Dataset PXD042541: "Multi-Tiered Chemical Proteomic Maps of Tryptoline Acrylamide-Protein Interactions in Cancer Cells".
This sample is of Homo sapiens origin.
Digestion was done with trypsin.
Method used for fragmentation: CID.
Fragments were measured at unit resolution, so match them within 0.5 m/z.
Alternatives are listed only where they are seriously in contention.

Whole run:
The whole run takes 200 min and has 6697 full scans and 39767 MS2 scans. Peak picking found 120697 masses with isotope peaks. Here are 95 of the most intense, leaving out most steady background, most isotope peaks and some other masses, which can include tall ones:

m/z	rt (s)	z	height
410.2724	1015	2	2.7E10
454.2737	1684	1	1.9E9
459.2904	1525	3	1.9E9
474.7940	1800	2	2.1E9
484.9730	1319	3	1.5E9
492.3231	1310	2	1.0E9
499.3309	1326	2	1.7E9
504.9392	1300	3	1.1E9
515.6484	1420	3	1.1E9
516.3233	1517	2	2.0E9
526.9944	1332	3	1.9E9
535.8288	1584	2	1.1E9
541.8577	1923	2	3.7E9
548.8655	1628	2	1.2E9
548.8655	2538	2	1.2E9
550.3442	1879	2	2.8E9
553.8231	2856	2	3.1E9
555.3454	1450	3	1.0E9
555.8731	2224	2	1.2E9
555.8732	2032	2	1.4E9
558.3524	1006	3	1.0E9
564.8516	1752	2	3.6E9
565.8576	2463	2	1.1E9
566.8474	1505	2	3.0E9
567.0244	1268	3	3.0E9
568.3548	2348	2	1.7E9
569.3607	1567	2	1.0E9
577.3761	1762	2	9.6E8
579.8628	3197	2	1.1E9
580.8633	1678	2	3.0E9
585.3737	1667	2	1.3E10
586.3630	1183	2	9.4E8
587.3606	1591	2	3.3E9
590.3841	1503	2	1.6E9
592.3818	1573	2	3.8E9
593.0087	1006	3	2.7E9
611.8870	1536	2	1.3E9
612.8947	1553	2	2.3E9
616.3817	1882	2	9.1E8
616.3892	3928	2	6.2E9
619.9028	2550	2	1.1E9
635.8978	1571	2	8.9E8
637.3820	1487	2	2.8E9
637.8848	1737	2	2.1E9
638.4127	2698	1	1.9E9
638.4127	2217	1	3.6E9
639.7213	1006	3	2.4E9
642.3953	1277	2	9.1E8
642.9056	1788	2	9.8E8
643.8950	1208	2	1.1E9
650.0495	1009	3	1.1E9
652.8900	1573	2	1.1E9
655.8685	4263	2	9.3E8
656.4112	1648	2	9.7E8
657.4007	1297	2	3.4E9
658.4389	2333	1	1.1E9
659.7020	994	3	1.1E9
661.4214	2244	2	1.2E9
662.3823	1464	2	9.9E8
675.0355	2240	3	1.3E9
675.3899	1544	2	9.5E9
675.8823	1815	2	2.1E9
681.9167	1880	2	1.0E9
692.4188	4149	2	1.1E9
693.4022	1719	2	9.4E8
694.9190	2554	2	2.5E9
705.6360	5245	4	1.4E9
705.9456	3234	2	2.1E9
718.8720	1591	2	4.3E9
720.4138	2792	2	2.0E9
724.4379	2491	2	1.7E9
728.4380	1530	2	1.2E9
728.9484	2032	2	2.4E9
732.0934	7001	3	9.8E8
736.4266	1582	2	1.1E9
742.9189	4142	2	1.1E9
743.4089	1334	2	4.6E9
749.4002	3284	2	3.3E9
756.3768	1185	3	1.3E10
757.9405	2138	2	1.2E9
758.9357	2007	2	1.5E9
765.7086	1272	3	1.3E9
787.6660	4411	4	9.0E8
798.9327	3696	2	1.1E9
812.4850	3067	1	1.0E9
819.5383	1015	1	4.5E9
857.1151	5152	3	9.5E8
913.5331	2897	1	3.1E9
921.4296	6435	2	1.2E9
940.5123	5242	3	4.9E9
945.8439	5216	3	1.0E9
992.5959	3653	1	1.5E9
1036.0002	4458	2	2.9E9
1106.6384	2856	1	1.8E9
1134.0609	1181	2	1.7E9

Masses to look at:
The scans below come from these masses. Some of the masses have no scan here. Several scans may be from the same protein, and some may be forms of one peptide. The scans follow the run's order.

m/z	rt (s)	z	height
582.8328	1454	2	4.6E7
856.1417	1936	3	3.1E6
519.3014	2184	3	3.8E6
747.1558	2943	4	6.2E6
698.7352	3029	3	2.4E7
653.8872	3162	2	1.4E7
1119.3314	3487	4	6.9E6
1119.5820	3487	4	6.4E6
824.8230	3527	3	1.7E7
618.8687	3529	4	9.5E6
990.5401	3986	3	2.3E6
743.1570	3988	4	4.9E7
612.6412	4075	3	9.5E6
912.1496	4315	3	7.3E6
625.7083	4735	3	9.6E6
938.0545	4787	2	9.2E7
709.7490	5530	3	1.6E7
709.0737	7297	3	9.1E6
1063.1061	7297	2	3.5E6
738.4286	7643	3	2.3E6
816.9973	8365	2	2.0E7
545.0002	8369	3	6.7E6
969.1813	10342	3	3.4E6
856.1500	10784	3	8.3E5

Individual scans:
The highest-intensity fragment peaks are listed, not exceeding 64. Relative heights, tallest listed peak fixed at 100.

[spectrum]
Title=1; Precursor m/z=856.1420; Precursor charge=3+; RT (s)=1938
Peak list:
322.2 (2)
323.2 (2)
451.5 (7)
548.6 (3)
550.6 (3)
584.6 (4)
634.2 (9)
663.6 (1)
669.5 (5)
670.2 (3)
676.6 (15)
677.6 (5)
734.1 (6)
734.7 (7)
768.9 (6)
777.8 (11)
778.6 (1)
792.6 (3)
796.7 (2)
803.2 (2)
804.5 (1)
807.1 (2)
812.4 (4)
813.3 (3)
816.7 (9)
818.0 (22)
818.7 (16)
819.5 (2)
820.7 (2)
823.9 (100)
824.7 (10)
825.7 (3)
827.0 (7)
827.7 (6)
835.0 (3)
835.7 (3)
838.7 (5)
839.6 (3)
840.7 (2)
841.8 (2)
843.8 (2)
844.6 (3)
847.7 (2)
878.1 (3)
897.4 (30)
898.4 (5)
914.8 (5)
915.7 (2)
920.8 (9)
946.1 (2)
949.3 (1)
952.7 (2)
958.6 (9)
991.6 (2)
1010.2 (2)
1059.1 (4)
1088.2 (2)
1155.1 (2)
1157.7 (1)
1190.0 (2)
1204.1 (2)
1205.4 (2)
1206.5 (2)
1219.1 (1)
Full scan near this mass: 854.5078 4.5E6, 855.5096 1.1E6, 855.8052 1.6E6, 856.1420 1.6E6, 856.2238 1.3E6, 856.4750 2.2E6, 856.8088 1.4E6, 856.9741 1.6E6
Candidate sequences:
  [TMTpro]-K[TMTpro]NGSTAVAESVAS[Phospho]PQK[TMTpro] (prob. 98%)
Labelled peaks: 451.5 [y1+]; 584.6 [b6++]; 634.2 [b7++]; 669.5 [b8++]; 676.6 [y3+]; 677.6 [y3+ iso1]; 734.1 [b9++]; 777.8 [b10++ or y12-H2O++]; 816.7 [y5-H3PO4+]; 818.0 [b11-H2O++]; 823.9 [precursor-H3PO4+++]; 897.4 [b13-H3PO4++]; 914.8 [y5+]

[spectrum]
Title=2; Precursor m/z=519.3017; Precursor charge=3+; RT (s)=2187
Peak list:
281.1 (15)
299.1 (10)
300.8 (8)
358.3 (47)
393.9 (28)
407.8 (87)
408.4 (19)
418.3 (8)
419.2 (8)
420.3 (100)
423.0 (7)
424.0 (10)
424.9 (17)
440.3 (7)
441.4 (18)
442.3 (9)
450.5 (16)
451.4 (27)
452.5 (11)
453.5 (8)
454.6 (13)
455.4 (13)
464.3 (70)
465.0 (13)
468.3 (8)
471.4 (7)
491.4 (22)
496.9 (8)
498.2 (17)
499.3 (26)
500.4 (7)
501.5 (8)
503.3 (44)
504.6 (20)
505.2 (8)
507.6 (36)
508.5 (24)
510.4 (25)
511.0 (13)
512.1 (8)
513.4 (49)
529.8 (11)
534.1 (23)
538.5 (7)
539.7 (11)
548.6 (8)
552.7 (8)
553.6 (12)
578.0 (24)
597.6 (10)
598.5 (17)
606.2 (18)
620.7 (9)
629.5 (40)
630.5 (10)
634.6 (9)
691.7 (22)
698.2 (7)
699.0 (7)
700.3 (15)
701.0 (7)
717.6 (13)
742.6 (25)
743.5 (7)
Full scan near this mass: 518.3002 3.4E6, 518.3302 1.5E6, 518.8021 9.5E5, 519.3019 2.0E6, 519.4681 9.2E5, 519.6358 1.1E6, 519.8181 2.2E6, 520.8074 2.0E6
Candidate sequences:
  [TMTpro]-HASDVLLNLNR (prob. 99%)
Labelled peaks: 358.3 [b4++]; 407.8 [b5++]; 464.3 [b6++]; 578.0 [b8++]; 629.5 [y5+]; 630.5 [y5+ iso1]; 634.6 [b9++]; 691.7 [b10++]; 742.6 [y6+]; 743.5 [y6+ iso1]

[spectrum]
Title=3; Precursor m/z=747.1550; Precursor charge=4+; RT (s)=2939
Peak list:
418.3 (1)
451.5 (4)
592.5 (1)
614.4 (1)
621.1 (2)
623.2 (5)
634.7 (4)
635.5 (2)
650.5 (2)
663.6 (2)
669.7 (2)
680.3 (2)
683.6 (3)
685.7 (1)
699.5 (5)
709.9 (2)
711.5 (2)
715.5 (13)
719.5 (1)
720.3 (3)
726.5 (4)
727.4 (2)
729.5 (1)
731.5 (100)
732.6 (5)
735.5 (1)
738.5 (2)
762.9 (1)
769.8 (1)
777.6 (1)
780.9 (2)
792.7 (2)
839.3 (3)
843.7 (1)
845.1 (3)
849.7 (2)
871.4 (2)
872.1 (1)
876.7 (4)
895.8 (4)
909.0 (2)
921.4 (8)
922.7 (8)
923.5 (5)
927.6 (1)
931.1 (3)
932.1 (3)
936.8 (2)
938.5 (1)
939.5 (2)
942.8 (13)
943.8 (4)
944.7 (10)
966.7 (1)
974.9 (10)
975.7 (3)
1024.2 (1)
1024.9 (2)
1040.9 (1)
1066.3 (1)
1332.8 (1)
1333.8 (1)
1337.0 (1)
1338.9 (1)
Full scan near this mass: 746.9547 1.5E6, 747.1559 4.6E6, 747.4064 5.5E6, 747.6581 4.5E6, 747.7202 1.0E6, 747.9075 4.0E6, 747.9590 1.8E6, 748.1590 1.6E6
Candidate sequences:
  [TMTpro]-ASEAEM[Oxidation]VSAIK[TMTpro]PPREEFLNSR (prob. 99%)
Labelled peaks: 839.3 [y11++]; 895.8 [y12++]; 921.4 [b6-H2O+]; 931.1 [y13++]; 974.9 [y14++]

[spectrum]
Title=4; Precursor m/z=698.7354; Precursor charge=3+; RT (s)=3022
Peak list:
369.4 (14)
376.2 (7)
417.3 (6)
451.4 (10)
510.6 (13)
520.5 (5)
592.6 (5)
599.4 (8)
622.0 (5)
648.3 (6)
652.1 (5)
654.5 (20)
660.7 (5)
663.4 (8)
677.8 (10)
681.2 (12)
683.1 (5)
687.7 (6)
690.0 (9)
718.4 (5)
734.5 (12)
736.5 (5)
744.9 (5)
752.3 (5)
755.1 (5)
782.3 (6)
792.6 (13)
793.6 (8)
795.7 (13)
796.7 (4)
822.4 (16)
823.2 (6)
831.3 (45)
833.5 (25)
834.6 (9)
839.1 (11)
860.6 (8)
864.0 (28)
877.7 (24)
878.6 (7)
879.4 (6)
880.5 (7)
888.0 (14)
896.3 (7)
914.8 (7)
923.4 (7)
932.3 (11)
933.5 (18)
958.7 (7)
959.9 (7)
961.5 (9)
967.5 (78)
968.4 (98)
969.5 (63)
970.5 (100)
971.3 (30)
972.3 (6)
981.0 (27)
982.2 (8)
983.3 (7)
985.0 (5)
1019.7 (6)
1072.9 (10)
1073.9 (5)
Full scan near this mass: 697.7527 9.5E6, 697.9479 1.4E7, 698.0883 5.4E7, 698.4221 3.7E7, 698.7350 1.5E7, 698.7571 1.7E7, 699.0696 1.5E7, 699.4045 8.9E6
Candidate sequences:
  [TMTpro]-ASEAEMVSAIK[TMTpro]PPR (prob. 95%)
Labelled peaks: 369.4 [y3+]; 592.6 [b3+]; 652.1 [y9++]; 663.4 [b4+]; 752.3 [y11++]; 792.6 [b5+]; 793.6 [b5+ iso1]; 864.0 [b11++]; 914.8 [y5+]; 1072.9 [y7+]; 1073.9 [y7+ iso1]

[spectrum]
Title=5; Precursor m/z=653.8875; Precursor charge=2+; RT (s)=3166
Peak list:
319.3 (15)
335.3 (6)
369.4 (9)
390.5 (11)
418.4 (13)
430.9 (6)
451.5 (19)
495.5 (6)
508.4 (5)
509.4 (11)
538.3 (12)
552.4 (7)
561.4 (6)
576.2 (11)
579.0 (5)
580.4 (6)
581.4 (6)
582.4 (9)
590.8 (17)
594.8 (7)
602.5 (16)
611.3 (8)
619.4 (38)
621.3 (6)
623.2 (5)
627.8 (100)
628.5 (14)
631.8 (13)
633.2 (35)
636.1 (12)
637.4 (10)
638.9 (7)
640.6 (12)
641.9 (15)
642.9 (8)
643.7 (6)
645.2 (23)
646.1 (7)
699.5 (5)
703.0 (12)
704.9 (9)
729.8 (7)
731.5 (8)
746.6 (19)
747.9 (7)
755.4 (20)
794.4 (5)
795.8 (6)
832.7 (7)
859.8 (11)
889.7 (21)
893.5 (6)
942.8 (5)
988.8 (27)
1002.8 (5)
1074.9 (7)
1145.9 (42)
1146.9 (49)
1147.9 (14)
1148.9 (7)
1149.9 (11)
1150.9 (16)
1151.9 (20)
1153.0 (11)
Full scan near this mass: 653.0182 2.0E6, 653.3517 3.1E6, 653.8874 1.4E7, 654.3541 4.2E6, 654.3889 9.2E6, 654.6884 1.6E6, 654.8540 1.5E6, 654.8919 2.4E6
Candidate sequences:
  [TMTpro]-LGTGLLESGR (prob. 99%)
Labelled peaks: 319.3 [y3+]; 390.5 [a1+]; 418.4 [b1+]; 561.4 [y5+]; 645.2 [precursor-H2O++]; 731.5 [y7+]; 746.6 [b5+]; 832.7 [y8+]; 859.8 [b6+]; 889.7 [y9+]; 988.8 [b7+]

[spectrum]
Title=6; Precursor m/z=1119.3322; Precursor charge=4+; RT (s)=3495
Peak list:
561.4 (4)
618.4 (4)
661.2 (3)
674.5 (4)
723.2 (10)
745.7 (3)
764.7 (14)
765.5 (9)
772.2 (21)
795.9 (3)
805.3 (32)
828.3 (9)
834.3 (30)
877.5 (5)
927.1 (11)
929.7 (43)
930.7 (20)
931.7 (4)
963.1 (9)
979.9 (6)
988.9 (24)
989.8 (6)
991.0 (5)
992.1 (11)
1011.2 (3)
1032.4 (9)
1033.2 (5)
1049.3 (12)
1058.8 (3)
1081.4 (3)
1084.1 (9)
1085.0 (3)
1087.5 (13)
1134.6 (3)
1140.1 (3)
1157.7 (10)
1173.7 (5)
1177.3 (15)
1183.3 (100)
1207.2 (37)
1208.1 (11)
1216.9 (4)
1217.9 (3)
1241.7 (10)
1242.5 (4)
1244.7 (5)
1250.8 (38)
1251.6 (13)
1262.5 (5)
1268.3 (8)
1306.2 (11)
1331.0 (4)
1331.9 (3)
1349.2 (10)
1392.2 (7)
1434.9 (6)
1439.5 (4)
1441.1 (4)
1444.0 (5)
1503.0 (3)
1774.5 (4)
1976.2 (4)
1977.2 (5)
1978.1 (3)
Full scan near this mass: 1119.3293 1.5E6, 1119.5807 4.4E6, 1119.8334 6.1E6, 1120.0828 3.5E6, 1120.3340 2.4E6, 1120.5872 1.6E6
Candidate sequences:
  [TMTpro]-K[TMTpro]SATVK[TMTpro]PGAVGAGEFVSPC[Carbamidomethyl]ESGDNTGEPSALEEQR (prob. 99%)
Labelled peaks: 561.4 [y4+]; 674.5 [y5+]; 764.7 [b6++]; 927.1 [b10++]; 929.7 [y8+]; 930.7 [y8+ iso1]; 1032.4 [y19++]; 1049.3 [b23+++]; 1081.4 [y20++]; 1084.1 [b14++]; 1157.7 [b15++]; 1207.2 [b16++]; 1241.7 [b17-H2O++ or b17-NH3++]

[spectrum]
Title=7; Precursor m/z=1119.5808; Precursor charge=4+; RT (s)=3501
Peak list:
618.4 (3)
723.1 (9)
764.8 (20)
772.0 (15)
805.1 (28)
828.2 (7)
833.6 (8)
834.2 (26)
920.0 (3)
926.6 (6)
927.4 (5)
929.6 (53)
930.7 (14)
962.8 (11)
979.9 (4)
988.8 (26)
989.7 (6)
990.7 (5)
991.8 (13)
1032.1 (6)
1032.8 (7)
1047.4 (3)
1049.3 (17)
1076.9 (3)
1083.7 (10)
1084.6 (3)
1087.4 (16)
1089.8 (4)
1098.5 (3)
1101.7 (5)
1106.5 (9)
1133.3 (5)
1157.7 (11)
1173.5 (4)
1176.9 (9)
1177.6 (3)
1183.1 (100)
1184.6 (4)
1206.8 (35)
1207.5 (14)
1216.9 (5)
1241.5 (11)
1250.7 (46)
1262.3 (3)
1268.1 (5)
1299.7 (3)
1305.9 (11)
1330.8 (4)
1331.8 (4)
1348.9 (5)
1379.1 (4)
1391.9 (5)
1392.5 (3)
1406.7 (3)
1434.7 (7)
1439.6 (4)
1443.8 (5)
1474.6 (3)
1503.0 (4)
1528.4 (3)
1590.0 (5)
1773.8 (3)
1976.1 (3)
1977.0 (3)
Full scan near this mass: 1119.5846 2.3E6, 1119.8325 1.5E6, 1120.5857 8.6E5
Candidate sequences:
  [TMTpro]-K[TMTpro]SATVK[TMTpro]PGAVGAGEFVSPC[Carbamidomethyl]ESGDNTGEPSALEEQR isolated at M+1 (prob. 55%)
Labelled peaks: 764.8 [b6++]; 834.2 [b17+++]; 926.6 [b10++]; 929.6 [y8+]; 930.7 [y8+ iso1]; 962.8 [b20+++]; 988.8 [y18++]; 991.8 [b21+++]; 1032.1 [y19++]; 1049.3 [b23+++]; 1083.7 [b14++]; 1087.4 [b24+++]; 1098.5 [y10-NH3+]; 1206.8 [b16++]; 1241.5 [b17-H2O++]; 1250.7 [b17++]; 1330.8 [y12+]; 1331.8 [y12+ iso1]; 1379.1 [b19++]

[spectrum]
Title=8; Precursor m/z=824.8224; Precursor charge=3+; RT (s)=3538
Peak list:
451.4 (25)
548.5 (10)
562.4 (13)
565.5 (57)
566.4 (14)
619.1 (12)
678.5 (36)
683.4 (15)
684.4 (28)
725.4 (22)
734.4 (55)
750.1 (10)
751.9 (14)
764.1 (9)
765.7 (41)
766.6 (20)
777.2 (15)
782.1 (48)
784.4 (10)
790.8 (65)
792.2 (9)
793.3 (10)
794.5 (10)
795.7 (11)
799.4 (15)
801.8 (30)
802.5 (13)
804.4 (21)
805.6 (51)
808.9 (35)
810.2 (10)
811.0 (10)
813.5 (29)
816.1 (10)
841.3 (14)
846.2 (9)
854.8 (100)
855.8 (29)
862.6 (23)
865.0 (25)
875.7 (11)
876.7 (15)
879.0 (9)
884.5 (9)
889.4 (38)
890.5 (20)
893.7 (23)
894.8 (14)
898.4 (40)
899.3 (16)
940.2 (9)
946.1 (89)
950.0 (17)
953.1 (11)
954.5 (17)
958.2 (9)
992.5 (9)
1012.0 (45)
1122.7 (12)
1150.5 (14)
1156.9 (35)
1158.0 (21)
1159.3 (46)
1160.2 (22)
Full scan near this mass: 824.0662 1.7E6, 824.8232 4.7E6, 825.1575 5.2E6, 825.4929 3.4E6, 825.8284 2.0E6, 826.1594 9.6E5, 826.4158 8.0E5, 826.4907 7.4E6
Candidate sequences:
  [TMTpro]-K[TMTpro]QEELETLQSINK[TMTpro] (prob. 99%)
Labelled peaks: 451.4 [y1+]; 548.5 [y2-NH3+]; 565.5 [y2+]; 566.4 [y2+ iso1]; 619.1 [y8++ or b5++]; 678.5 [y3+]; 734.4 [b7++]; 765.7 [y4+]; 766.6 [y4+ iso1]; 790.8 [b8++]; 854.8 [b9++]; 875.7 [y5-H2O+]; 876.7 [y5-NH3+]; 893.7 [y5+]; 894.8 [y5+ iso1]; 898.4 [b10++]; 1012.0 [b12++]

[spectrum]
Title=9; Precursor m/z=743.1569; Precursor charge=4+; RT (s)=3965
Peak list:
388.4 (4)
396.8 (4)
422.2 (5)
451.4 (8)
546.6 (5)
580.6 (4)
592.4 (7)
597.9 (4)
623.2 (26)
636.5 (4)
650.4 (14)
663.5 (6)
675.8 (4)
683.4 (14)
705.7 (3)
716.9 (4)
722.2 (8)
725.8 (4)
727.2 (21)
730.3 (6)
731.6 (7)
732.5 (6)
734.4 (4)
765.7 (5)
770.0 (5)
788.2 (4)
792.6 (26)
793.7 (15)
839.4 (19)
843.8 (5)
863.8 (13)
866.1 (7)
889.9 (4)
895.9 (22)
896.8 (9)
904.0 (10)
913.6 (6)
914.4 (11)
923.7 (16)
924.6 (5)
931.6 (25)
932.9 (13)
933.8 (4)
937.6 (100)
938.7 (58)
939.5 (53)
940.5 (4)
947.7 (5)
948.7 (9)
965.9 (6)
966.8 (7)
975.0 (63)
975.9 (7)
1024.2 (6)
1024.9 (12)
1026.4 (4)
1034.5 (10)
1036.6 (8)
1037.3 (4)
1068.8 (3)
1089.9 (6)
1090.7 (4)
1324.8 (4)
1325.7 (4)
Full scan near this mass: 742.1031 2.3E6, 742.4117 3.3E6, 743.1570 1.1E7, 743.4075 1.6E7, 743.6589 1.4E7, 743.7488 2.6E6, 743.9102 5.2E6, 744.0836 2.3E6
Compared with scan 3, this peptide measures about 15.99 Da lighter. Shared peaks include scan 3's y11++, y12++ and y14++.
Candidate sequences:
  [TMTpro]-ASEAEMVSAIK[TMTpro]PPREEFLNSR (prob. 99%)
Labelled peaks: 592.4 [b3+]; 623.2 [y10++]; 636.5 [y5+]; 650.4 [y14+++]; 663.5 [b4+]; 683.4 [y15+++]; 727.2 [y16+++]; 792.6 [b5+]; 793.7 [b5+ iso1]; 839.4 [y11++]; 863.8 [b11++]; 895.9 [y12++]; 923.7 [b6+]; 924.6 [b6+ iso1]; 932.9 [b20+++]; 975.0 [y14++]; 1024.2 [y15++]; 1089.9 [y16++]

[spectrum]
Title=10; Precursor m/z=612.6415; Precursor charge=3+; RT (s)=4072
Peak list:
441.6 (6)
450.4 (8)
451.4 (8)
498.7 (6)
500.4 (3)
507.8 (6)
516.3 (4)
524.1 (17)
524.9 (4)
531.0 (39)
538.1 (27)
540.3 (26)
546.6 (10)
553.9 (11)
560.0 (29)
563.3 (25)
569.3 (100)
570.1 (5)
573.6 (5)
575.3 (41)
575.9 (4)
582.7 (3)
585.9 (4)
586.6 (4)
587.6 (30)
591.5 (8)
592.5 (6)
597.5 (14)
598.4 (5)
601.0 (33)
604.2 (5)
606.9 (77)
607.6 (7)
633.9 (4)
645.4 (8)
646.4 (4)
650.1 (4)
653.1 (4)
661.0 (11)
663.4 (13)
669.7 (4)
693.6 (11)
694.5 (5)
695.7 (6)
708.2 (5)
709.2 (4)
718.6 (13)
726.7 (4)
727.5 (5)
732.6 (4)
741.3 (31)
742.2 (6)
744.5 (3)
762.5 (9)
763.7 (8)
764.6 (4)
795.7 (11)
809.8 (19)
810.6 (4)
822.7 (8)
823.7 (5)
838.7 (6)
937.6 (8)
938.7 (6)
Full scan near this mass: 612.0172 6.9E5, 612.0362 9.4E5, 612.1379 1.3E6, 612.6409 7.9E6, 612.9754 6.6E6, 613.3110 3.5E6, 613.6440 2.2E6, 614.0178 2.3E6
Candidate sequences:
  [TMTpro]-QIFEDHVFC[Carbamidomethyl]HSL (prob. 99%)
Labelled peaks: 450.4 [y7++]; 516.3 [y4+]; 538.1 [b6++]; 540.3 [b10+++]; 546.6 [b2+]; 569.3 [b11+++]; 587.6 [b7++]; 606.9 [precursor-H2O+++]; 645.4 [y5-H2O+]; 646.4 [y5-H2O+ iso1]; 661.0 [b8++]; 663.4 [y5+]; 693.6 [b3+]; 694.5 [b3+ iso1]; 741.3 [b9++]; 762.5 [y6+]; 809.8 [b10++]; 822.7 [b4+]; 823.7 [b4+ iso1]; 937.6 [b5+]; 938.7 [b5+ iso1]

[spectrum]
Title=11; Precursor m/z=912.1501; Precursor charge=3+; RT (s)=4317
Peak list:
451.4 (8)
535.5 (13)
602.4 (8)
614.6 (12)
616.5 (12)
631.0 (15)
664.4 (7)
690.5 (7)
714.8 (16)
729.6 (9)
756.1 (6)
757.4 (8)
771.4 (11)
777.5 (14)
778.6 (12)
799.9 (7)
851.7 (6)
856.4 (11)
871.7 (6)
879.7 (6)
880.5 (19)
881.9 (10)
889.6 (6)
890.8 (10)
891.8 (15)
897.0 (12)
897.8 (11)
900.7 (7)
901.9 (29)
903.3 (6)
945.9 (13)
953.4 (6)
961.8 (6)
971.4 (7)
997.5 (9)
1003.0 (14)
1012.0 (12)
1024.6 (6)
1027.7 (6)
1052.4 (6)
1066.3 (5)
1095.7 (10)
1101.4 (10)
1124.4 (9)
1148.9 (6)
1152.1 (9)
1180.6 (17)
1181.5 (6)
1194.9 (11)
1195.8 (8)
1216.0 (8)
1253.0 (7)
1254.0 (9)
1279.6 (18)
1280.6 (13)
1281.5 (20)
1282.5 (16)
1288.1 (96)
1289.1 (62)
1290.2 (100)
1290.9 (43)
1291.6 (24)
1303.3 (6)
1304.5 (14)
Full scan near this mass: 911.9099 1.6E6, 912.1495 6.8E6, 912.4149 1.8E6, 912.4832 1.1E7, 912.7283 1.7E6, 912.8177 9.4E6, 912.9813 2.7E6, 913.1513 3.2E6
Candidate sequences:
  [TMTpro]-ALIERPSQNNIGIQTMEC[Carbamidomethyl]SLR (prob. 90%)
Labelled peaks: 535.5 [y4+]; 602.4 [b3+]; 664.4 [y5+]; 714.8 [b10++]; 771.4 [b11++]; 856.4 [b13++]; 1024.6 [y8+]

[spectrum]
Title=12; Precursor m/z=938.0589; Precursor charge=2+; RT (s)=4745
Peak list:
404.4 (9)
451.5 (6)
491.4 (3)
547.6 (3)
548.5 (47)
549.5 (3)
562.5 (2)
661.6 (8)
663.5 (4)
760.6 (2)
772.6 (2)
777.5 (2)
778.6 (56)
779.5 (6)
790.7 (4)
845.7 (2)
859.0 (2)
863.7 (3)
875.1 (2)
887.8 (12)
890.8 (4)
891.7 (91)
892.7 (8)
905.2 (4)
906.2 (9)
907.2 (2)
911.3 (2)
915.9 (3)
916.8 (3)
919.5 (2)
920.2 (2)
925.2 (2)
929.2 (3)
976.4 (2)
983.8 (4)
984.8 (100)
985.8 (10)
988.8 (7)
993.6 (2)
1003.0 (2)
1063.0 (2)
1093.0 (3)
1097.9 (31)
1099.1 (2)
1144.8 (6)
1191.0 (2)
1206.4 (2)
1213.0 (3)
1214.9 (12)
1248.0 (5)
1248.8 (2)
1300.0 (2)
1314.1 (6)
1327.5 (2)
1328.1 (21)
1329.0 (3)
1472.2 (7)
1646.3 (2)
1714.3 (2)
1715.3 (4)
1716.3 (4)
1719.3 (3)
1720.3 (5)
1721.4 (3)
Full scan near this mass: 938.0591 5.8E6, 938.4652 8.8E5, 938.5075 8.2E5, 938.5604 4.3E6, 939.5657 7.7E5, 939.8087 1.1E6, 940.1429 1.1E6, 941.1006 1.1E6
Candidate sequences:
  [TMTpro]-VSATDLPPELPK[TMTpro] (prob. 99%)
Labelled peaks: 404.4 [b1+]; 451.5 [y1+]; 491.4 [b2+]; 548.5 [y2+]; 562.5 [b3+]; 661.6 [y3+]; 663.5 [b4+]; 760.6 [b5-H2O+]; 778.6 [b5+]; 779.5 [b5+ iso1]; 790.7 [y4+]; 863.7 [a6+]; 887.8 [y5+]; 891.7 [b6+]; 892.7 [b6+ iso1]; 929.2 [precursor-H2O++]; 984.8 [y6+]; 985.8 [y6+ iso1]; 988.8 [b7+]; 1097.9 [y7+]; 1099.1 [y7+ iso1]; 1213.0 [y8+]; 1214.9 [b9+]; 1314.1 [y9+]; 1328.1 [b10+]; 1329.0 [b10+ iso1]; 1472.2 [y11+]

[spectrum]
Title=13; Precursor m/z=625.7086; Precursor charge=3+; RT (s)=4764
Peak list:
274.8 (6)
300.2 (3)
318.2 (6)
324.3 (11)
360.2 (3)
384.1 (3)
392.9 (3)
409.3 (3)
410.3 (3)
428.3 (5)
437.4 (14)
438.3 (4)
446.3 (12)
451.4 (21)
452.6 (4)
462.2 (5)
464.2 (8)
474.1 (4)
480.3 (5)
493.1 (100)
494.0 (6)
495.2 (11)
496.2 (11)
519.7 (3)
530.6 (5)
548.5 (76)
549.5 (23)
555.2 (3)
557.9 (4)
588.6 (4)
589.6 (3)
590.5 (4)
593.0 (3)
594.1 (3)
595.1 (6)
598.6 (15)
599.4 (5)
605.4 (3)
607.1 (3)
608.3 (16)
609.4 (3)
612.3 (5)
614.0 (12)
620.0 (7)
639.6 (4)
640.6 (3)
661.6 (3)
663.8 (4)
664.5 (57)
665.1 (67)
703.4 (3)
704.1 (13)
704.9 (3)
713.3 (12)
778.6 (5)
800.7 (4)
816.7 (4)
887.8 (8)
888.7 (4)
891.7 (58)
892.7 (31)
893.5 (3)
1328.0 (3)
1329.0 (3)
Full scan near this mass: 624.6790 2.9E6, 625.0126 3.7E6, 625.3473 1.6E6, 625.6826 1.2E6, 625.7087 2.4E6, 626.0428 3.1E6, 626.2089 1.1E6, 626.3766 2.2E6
The same neutral mass as scan 12, at another charge and at about the same time. Recurring here: that scan's b5+, b6+, b10+, y1+, y2+, y3+ and y5+.
Candidate sequences:
  [TMTpro]-VSATDLPPELPK[TMTpro] (prob. 99%)
Labelled peaks: 437.4 [b6-H2O++]; 446.3 [b6++]; 451.4 [y1+]; 452.6 [y1+ iso1]; 493.1 [y6++]; 495.2 [b7++]; 530.6 [y2-H2O+]; 548.5 [y2+]; 607.1 [y8++]; 608.3 [b9++]; 661.6 [y3+]; 664.5 [b10++]; 704.1 [b11-H2O++]; 713.3 [b11++]; 778.6 [b5+]; 887.8 [y5+]; 888.7 [y5+ iso1]; 891.7 [b6+]; 892.7 [b6+ iso1]; 1328.0 [b10+]; 1329.0 [b10+ iso1]

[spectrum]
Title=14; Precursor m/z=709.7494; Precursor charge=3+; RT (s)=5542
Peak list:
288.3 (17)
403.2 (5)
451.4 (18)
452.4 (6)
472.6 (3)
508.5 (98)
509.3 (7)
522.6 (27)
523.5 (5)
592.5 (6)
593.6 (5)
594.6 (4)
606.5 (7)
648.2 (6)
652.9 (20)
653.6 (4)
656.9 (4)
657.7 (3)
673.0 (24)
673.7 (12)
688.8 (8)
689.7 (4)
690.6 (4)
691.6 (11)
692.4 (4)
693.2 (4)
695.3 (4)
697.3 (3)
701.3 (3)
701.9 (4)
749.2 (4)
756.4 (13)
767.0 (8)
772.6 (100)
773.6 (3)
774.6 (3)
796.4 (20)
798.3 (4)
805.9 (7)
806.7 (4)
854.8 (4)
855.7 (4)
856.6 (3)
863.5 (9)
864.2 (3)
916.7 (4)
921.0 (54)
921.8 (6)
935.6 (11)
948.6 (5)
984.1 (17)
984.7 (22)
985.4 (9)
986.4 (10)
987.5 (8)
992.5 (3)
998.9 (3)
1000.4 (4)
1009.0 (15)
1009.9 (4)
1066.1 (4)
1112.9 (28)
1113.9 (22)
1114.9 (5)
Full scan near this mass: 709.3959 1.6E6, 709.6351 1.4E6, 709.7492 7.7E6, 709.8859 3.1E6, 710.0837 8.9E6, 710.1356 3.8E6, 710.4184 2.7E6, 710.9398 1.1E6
Candidate sequences:
  [TMTpro]-YK[TMTpro]DPVTVVVDDLR (prob. 95%)
Labelled peaks: 288.3 [y2+]; 508.5 [y9++ or b3++]; 756.4 [b8++]; 805.9 [b9++]; 863.5 [b10++]; 916.7 [y8+]; 921.0 [b11++]; 1112.9 [y10+ or b4+]

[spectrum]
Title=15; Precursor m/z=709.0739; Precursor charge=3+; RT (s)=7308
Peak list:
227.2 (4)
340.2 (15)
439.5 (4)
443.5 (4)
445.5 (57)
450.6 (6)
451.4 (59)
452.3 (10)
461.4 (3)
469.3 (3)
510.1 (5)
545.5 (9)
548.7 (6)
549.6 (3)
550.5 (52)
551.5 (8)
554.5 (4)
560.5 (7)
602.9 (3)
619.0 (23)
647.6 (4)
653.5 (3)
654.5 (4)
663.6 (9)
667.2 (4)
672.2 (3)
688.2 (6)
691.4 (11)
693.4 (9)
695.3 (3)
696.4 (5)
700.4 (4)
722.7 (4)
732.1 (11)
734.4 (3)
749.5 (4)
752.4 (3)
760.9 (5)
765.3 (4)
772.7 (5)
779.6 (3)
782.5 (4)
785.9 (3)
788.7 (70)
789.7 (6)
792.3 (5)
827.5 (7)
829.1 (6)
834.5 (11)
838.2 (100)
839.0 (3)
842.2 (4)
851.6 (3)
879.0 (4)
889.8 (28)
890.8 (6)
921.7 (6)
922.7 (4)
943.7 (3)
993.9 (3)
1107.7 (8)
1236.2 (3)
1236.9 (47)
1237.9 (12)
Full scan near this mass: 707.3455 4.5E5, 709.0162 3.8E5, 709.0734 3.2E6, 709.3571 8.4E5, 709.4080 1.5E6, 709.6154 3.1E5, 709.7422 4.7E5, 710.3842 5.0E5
Candidate sequences:
  [TMTpro]-SLTLDSWEPELVK[TMTpro] (prob. 99%)
Labelled peaks: 445.5 [y5++]; 451.4 [y1+]; 452.3 [y1+ iso1]; 461.4 [b6++]; 510.1 [y6++]; 545.5 [b7-H2O++]; 550.5 [y2+]; 551.5 [y2+ iso1]; 554.5 [b7++]; 602.9 [y7++]; 619.0 [b8++]; 663.6 [y3+]; 732.1 [b10++]; 788.7 [b11++]; 829.1 [b12-H2O++]; 834.5 [b5+]; 838.2 [b12++]; 889.8 [y5+]; 890.8 [y5+ iso1]; 921.7 [b6+]; 922.7 [b6+ iso1]; 1107.7 [b7+]; 1236.9 [b8+]; 1237.9 [b8+ iso1]

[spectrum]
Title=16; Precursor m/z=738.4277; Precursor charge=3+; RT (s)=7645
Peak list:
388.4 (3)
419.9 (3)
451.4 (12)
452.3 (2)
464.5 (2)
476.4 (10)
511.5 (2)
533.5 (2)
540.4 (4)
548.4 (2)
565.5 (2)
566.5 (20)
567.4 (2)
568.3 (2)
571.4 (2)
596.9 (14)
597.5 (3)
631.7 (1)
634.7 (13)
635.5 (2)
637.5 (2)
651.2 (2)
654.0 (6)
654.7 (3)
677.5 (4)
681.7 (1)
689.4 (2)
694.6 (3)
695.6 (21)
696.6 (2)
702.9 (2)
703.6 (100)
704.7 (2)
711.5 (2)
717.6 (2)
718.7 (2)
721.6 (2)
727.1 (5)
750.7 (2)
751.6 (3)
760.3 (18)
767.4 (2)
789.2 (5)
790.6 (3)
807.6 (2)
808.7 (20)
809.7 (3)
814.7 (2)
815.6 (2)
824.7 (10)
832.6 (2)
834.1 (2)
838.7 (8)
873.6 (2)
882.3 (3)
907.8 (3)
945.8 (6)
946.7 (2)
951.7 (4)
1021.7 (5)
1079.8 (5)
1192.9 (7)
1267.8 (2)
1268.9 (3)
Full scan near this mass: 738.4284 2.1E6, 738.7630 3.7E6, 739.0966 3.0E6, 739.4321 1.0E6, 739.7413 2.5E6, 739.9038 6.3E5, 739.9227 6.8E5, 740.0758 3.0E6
Candidate sequences:
  [TMTpro]-ALDYALQINVIEDK[TMTpro] (prob. 99%)
Labelled peaks: 451.4 [y1+]; 452.3 [y1+ iso1]; 476.4 [b6++]; 540.4 [b7++]; 566.5 [y2+]; 567.4 [y2+ iso1]; 596.9 [b8++]; 654.0 [b9++]; 677.5 [y3-H2O+]; 694.6 [b10-H2O++]; 695.6 [y3+]; 696.6 [y3+ iso1]; 703.6 [b10++]; 760.3 [b11++]; 790.6 [y4-H2O+]; 808.7 [y4+]; 809.7 [y4+ iso1]; 824.7 [b12++]; 838.7 [b5+]; 882.3 [b13++]; 907.8 [y5+]; 951.7 [b6+]; 1021.7 [y6+]; 1079.8 [b7+]; 1192.9 [b8+]

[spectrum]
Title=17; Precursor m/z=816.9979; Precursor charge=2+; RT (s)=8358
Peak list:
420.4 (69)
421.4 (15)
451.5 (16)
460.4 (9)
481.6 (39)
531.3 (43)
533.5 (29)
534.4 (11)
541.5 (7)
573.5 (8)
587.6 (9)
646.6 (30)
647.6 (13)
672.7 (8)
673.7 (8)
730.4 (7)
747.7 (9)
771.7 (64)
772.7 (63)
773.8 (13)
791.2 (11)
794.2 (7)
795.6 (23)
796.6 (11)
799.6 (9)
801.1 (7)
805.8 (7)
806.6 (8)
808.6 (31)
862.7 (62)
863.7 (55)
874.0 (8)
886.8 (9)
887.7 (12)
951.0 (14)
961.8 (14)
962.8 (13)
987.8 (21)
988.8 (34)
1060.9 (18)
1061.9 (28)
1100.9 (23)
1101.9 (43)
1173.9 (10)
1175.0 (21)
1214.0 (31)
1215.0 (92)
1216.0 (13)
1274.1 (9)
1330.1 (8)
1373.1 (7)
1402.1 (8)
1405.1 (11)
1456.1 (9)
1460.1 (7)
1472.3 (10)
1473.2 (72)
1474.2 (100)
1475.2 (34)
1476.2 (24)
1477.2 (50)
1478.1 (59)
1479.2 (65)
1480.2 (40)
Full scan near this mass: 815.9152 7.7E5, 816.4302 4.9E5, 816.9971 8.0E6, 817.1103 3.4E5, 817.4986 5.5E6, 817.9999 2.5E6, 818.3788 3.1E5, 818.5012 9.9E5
Candidate sequences:
  [TMTpro]-DILTDVVIVVSR (prob. 99%)
Labelled peaks: 420.4 [b1+]; 421.4 [b1+ iso1]; 460.4 [y4+]; 533.5 [b2+]; 534.4 [b2+ iso1]; 573.5 [y5+]; 646.6 [b3+]; 647.6 [b3+ iso1]; 672.7 [y6+]; 747.7 [b4+]; 771.7 [y7+]; 862.7 [b5+]; 886.8 [y8+]; 961.8 [b6+]; 987.8 [y9+]; 1060.9 [b7+]; 1100.9 [y10+]; 1173.9 [b8+]; 1214.0 [y11+]

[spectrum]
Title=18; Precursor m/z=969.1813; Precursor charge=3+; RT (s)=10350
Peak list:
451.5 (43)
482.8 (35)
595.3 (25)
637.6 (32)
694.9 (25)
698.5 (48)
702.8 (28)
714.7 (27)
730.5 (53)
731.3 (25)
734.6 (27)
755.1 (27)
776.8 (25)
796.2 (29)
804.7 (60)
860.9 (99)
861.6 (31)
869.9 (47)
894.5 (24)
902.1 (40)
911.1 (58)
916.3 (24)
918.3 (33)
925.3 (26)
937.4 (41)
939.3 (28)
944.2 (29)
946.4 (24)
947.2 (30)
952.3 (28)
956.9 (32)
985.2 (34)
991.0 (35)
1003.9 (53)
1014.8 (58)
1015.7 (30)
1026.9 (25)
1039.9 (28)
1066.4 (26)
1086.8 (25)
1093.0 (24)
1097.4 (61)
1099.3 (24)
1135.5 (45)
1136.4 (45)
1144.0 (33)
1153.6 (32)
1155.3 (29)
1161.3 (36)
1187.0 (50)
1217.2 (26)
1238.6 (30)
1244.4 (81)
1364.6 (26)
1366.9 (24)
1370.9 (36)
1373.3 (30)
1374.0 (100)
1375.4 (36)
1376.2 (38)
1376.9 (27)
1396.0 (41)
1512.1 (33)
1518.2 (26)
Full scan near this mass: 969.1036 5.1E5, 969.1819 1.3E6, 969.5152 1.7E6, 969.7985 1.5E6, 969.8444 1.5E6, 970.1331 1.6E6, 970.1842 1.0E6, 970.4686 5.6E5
Candidate sequences:
  [TMTpro]-DSEGRDPLTIAMETANADIVTLLR (prob. 90%)
Labelled peaks: 482.8 [b6++]; 694.9 [b10++]; 714.7 [y6+]; 730.5 [b11++]; 796.2 [b12++]; 860.9 [b13++]; 911.1 [b14++]; 946.4 [b15++ or b6-H2O+]; 1003.9 [b16++]; 1014.8 [y9+]; 1015.7 [y9+ iso1]; 1135.5 [y21++]

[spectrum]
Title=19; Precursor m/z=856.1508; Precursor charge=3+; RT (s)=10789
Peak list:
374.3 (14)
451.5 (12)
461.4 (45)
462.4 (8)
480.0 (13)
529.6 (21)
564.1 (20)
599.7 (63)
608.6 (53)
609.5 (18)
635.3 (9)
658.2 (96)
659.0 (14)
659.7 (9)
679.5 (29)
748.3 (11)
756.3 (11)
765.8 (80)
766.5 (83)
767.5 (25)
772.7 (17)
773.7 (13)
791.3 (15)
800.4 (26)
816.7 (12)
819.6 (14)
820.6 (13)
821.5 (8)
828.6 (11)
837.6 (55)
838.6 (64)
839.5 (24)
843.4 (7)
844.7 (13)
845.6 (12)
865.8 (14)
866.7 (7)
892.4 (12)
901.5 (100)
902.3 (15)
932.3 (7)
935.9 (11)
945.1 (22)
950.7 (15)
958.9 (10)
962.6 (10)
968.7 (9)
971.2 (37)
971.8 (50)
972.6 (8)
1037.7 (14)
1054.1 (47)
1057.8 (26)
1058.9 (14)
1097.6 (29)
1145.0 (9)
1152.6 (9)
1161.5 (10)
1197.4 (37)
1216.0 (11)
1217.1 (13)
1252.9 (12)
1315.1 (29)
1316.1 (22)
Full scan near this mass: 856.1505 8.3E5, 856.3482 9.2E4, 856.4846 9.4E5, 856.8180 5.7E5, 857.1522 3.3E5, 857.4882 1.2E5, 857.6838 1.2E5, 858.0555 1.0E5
Candidate sequences:
  [TMTpro]-LLQLWVSAVQSSIASAFSQAR (prob. 99%)
Labelled peaks: 374.3 [y3+]; 461.4 [y4+]; 462.4 [y4+ iso1]; 608.6 [y5+]; 609.5 [y5+ iso1]; 658.2 [b9++]; 659.7 [b3+]; 679.5 [y6+]; 765.8 [b11++]; 766.5 [y7+]; 767.5 [y7+ iso1]; 772.7 [b4+]; 819.6 [y8-H2O+]; 837.6 [y8+]; 865.8 [b13++]; 892.4 [b14-H2O++]; 901.5 [b14++]; 935.9 [b15-H2O++]; 950.7 [y9+]; 971.2 [b16-H2O++]; 1037.7 [y10+]; 1057.8 [b6+]; 1058.9 [b6+ iso1]; 1097.6 [b18++]; 1145.0 [b7+]; 1161.5 [b19++]; 1216.0 [b8+]; 1252.9 [y12+]; 1315.1 [b9+]; 1316.1 [b9+ iso1]

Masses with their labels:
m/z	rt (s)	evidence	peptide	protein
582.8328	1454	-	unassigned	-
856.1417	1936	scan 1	[TMTpro]-K[TMTpro]NGSTAVAESVAS[Phospho]PQK[TMTpro]	TP53BP1
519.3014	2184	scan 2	[TMTpro]-HASDVLLNLNR	BCL6
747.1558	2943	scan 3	[TMTpro]-ASEAEM[Oxidation]VSAIK[TMTpro]PPREEFLNSR	BCL6
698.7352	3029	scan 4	[TMTpro]-ASEAEMVSAIK[TMTpro]PPR	BCL6
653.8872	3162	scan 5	[TMTpro]-LGTGLLESGR	ACAP1
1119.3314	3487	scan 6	[TMTpro]-K[TMTpro]SATVK[TMTpro]PGAVGAGEFVSPC[Carbamidomethyl]ESGDNTGEPSALEEQR	TP53BP1
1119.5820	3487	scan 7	[TMTpro]-K[TMTpro]SATVK[TMTpro]PGAVGAGEFVSPC[Carbamidomethyl]ESGDNTGEPSALEEQR isolated at M+1 (uncertain)	TP53BP1, if the peptide is right
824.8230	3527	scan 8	[TMTpro]-K[TMTpro]QEELETLQSINK[TMTpro]	CALCOCO2
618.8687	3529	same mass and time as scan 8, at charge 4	[TMTpro]-K[TMTpro]QEELETLQSINK[TMTpro]	CALCOCO2
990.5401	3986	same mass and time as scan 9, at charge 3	[TMTpro]-ASEAEMVSAIK[TMTpro]PPREEFLNSR	BCL6
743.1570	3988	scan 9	[TMTpro]-ASEAEMVSAIK[TMTpro]PPREEFLNSR	BCL6
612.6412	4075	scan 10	[TMTpro]-QIFEDHVFC[Carbamidomethyl]HSL	CALCOCO2
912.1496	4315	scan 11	[TMTpro]-ALIERPSQNNIGIQTMEC[Carbamidomethyl]SLR	TP53BP1
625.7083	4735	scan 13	[TMTpro]-VSATDLPPELPK[TMTpro]	BCL6
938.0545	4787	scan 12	[TMTpro]-VSATDLPPELPK[TMTpro]	BCL6
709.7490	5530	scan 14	[TMTpro]-YK[TMTpro]DPVTVVVDDLR	ACAP1
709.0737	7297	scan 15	[TMTpro]-SLTLDSWEPELVK[TMTpro]	ACAP1
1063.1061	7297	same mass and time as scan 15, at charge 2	[TMTpro]-SLTLDSWEPELVK[TMTpro]	ACAP1
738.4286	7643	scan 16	[TMTpro]-ALDYALQINVIEDK[TMTpro]	ACAP1
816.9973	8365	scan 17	[TMTpro]-DILTDVVIVVSR	BCL6
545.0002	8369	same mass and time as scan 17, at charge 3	[TMTpro]-DILTDVVIVVSR	BCL6
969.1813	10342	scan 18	[TMTpro]-DSEGRDPLTIAMETANADIVTLLR	ACAP1
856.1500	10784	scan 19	[TMTpro]-LLQLWVSAVQSSIASAFSQAR	ACAP1

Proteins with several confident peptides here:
- Scans 1, 6 and 11: 3 peptides of TP53-binding protein 1 (TP53BP1, Q12888). These scans cover residues 1016-1031, 1142-1162 and 1685-1719 of its 1972 residues. Scan 7 may belong here too.
- Scans 2, 3, 4, 9, 12, 13 and 17: 5 peptides of B-cell lymphoma 6 protein (BCL6, P41182). These scans cover residues 14-24, 29-40, 127-147 and 693-704 of its 706 residues.
- Scans 5, 14, 15, 16, 18 and 19: 6 peptides of Arf-GAP with coiled-coil, ANK repeat and PH domain-containing protein 1 (ACAP1, Q15027). These scans cover residues 41-50, 170-183, 301-313, 347-367, 459-471 and 670-693 of its 740 residues.
- Scans 8 and 10: 2 peptides of Calcium-binding and coiled-coil domain-containing protein 2 (CALCOCO2, Q13137). These scans cover residues 180-192 and 435-446 of its 446 residues.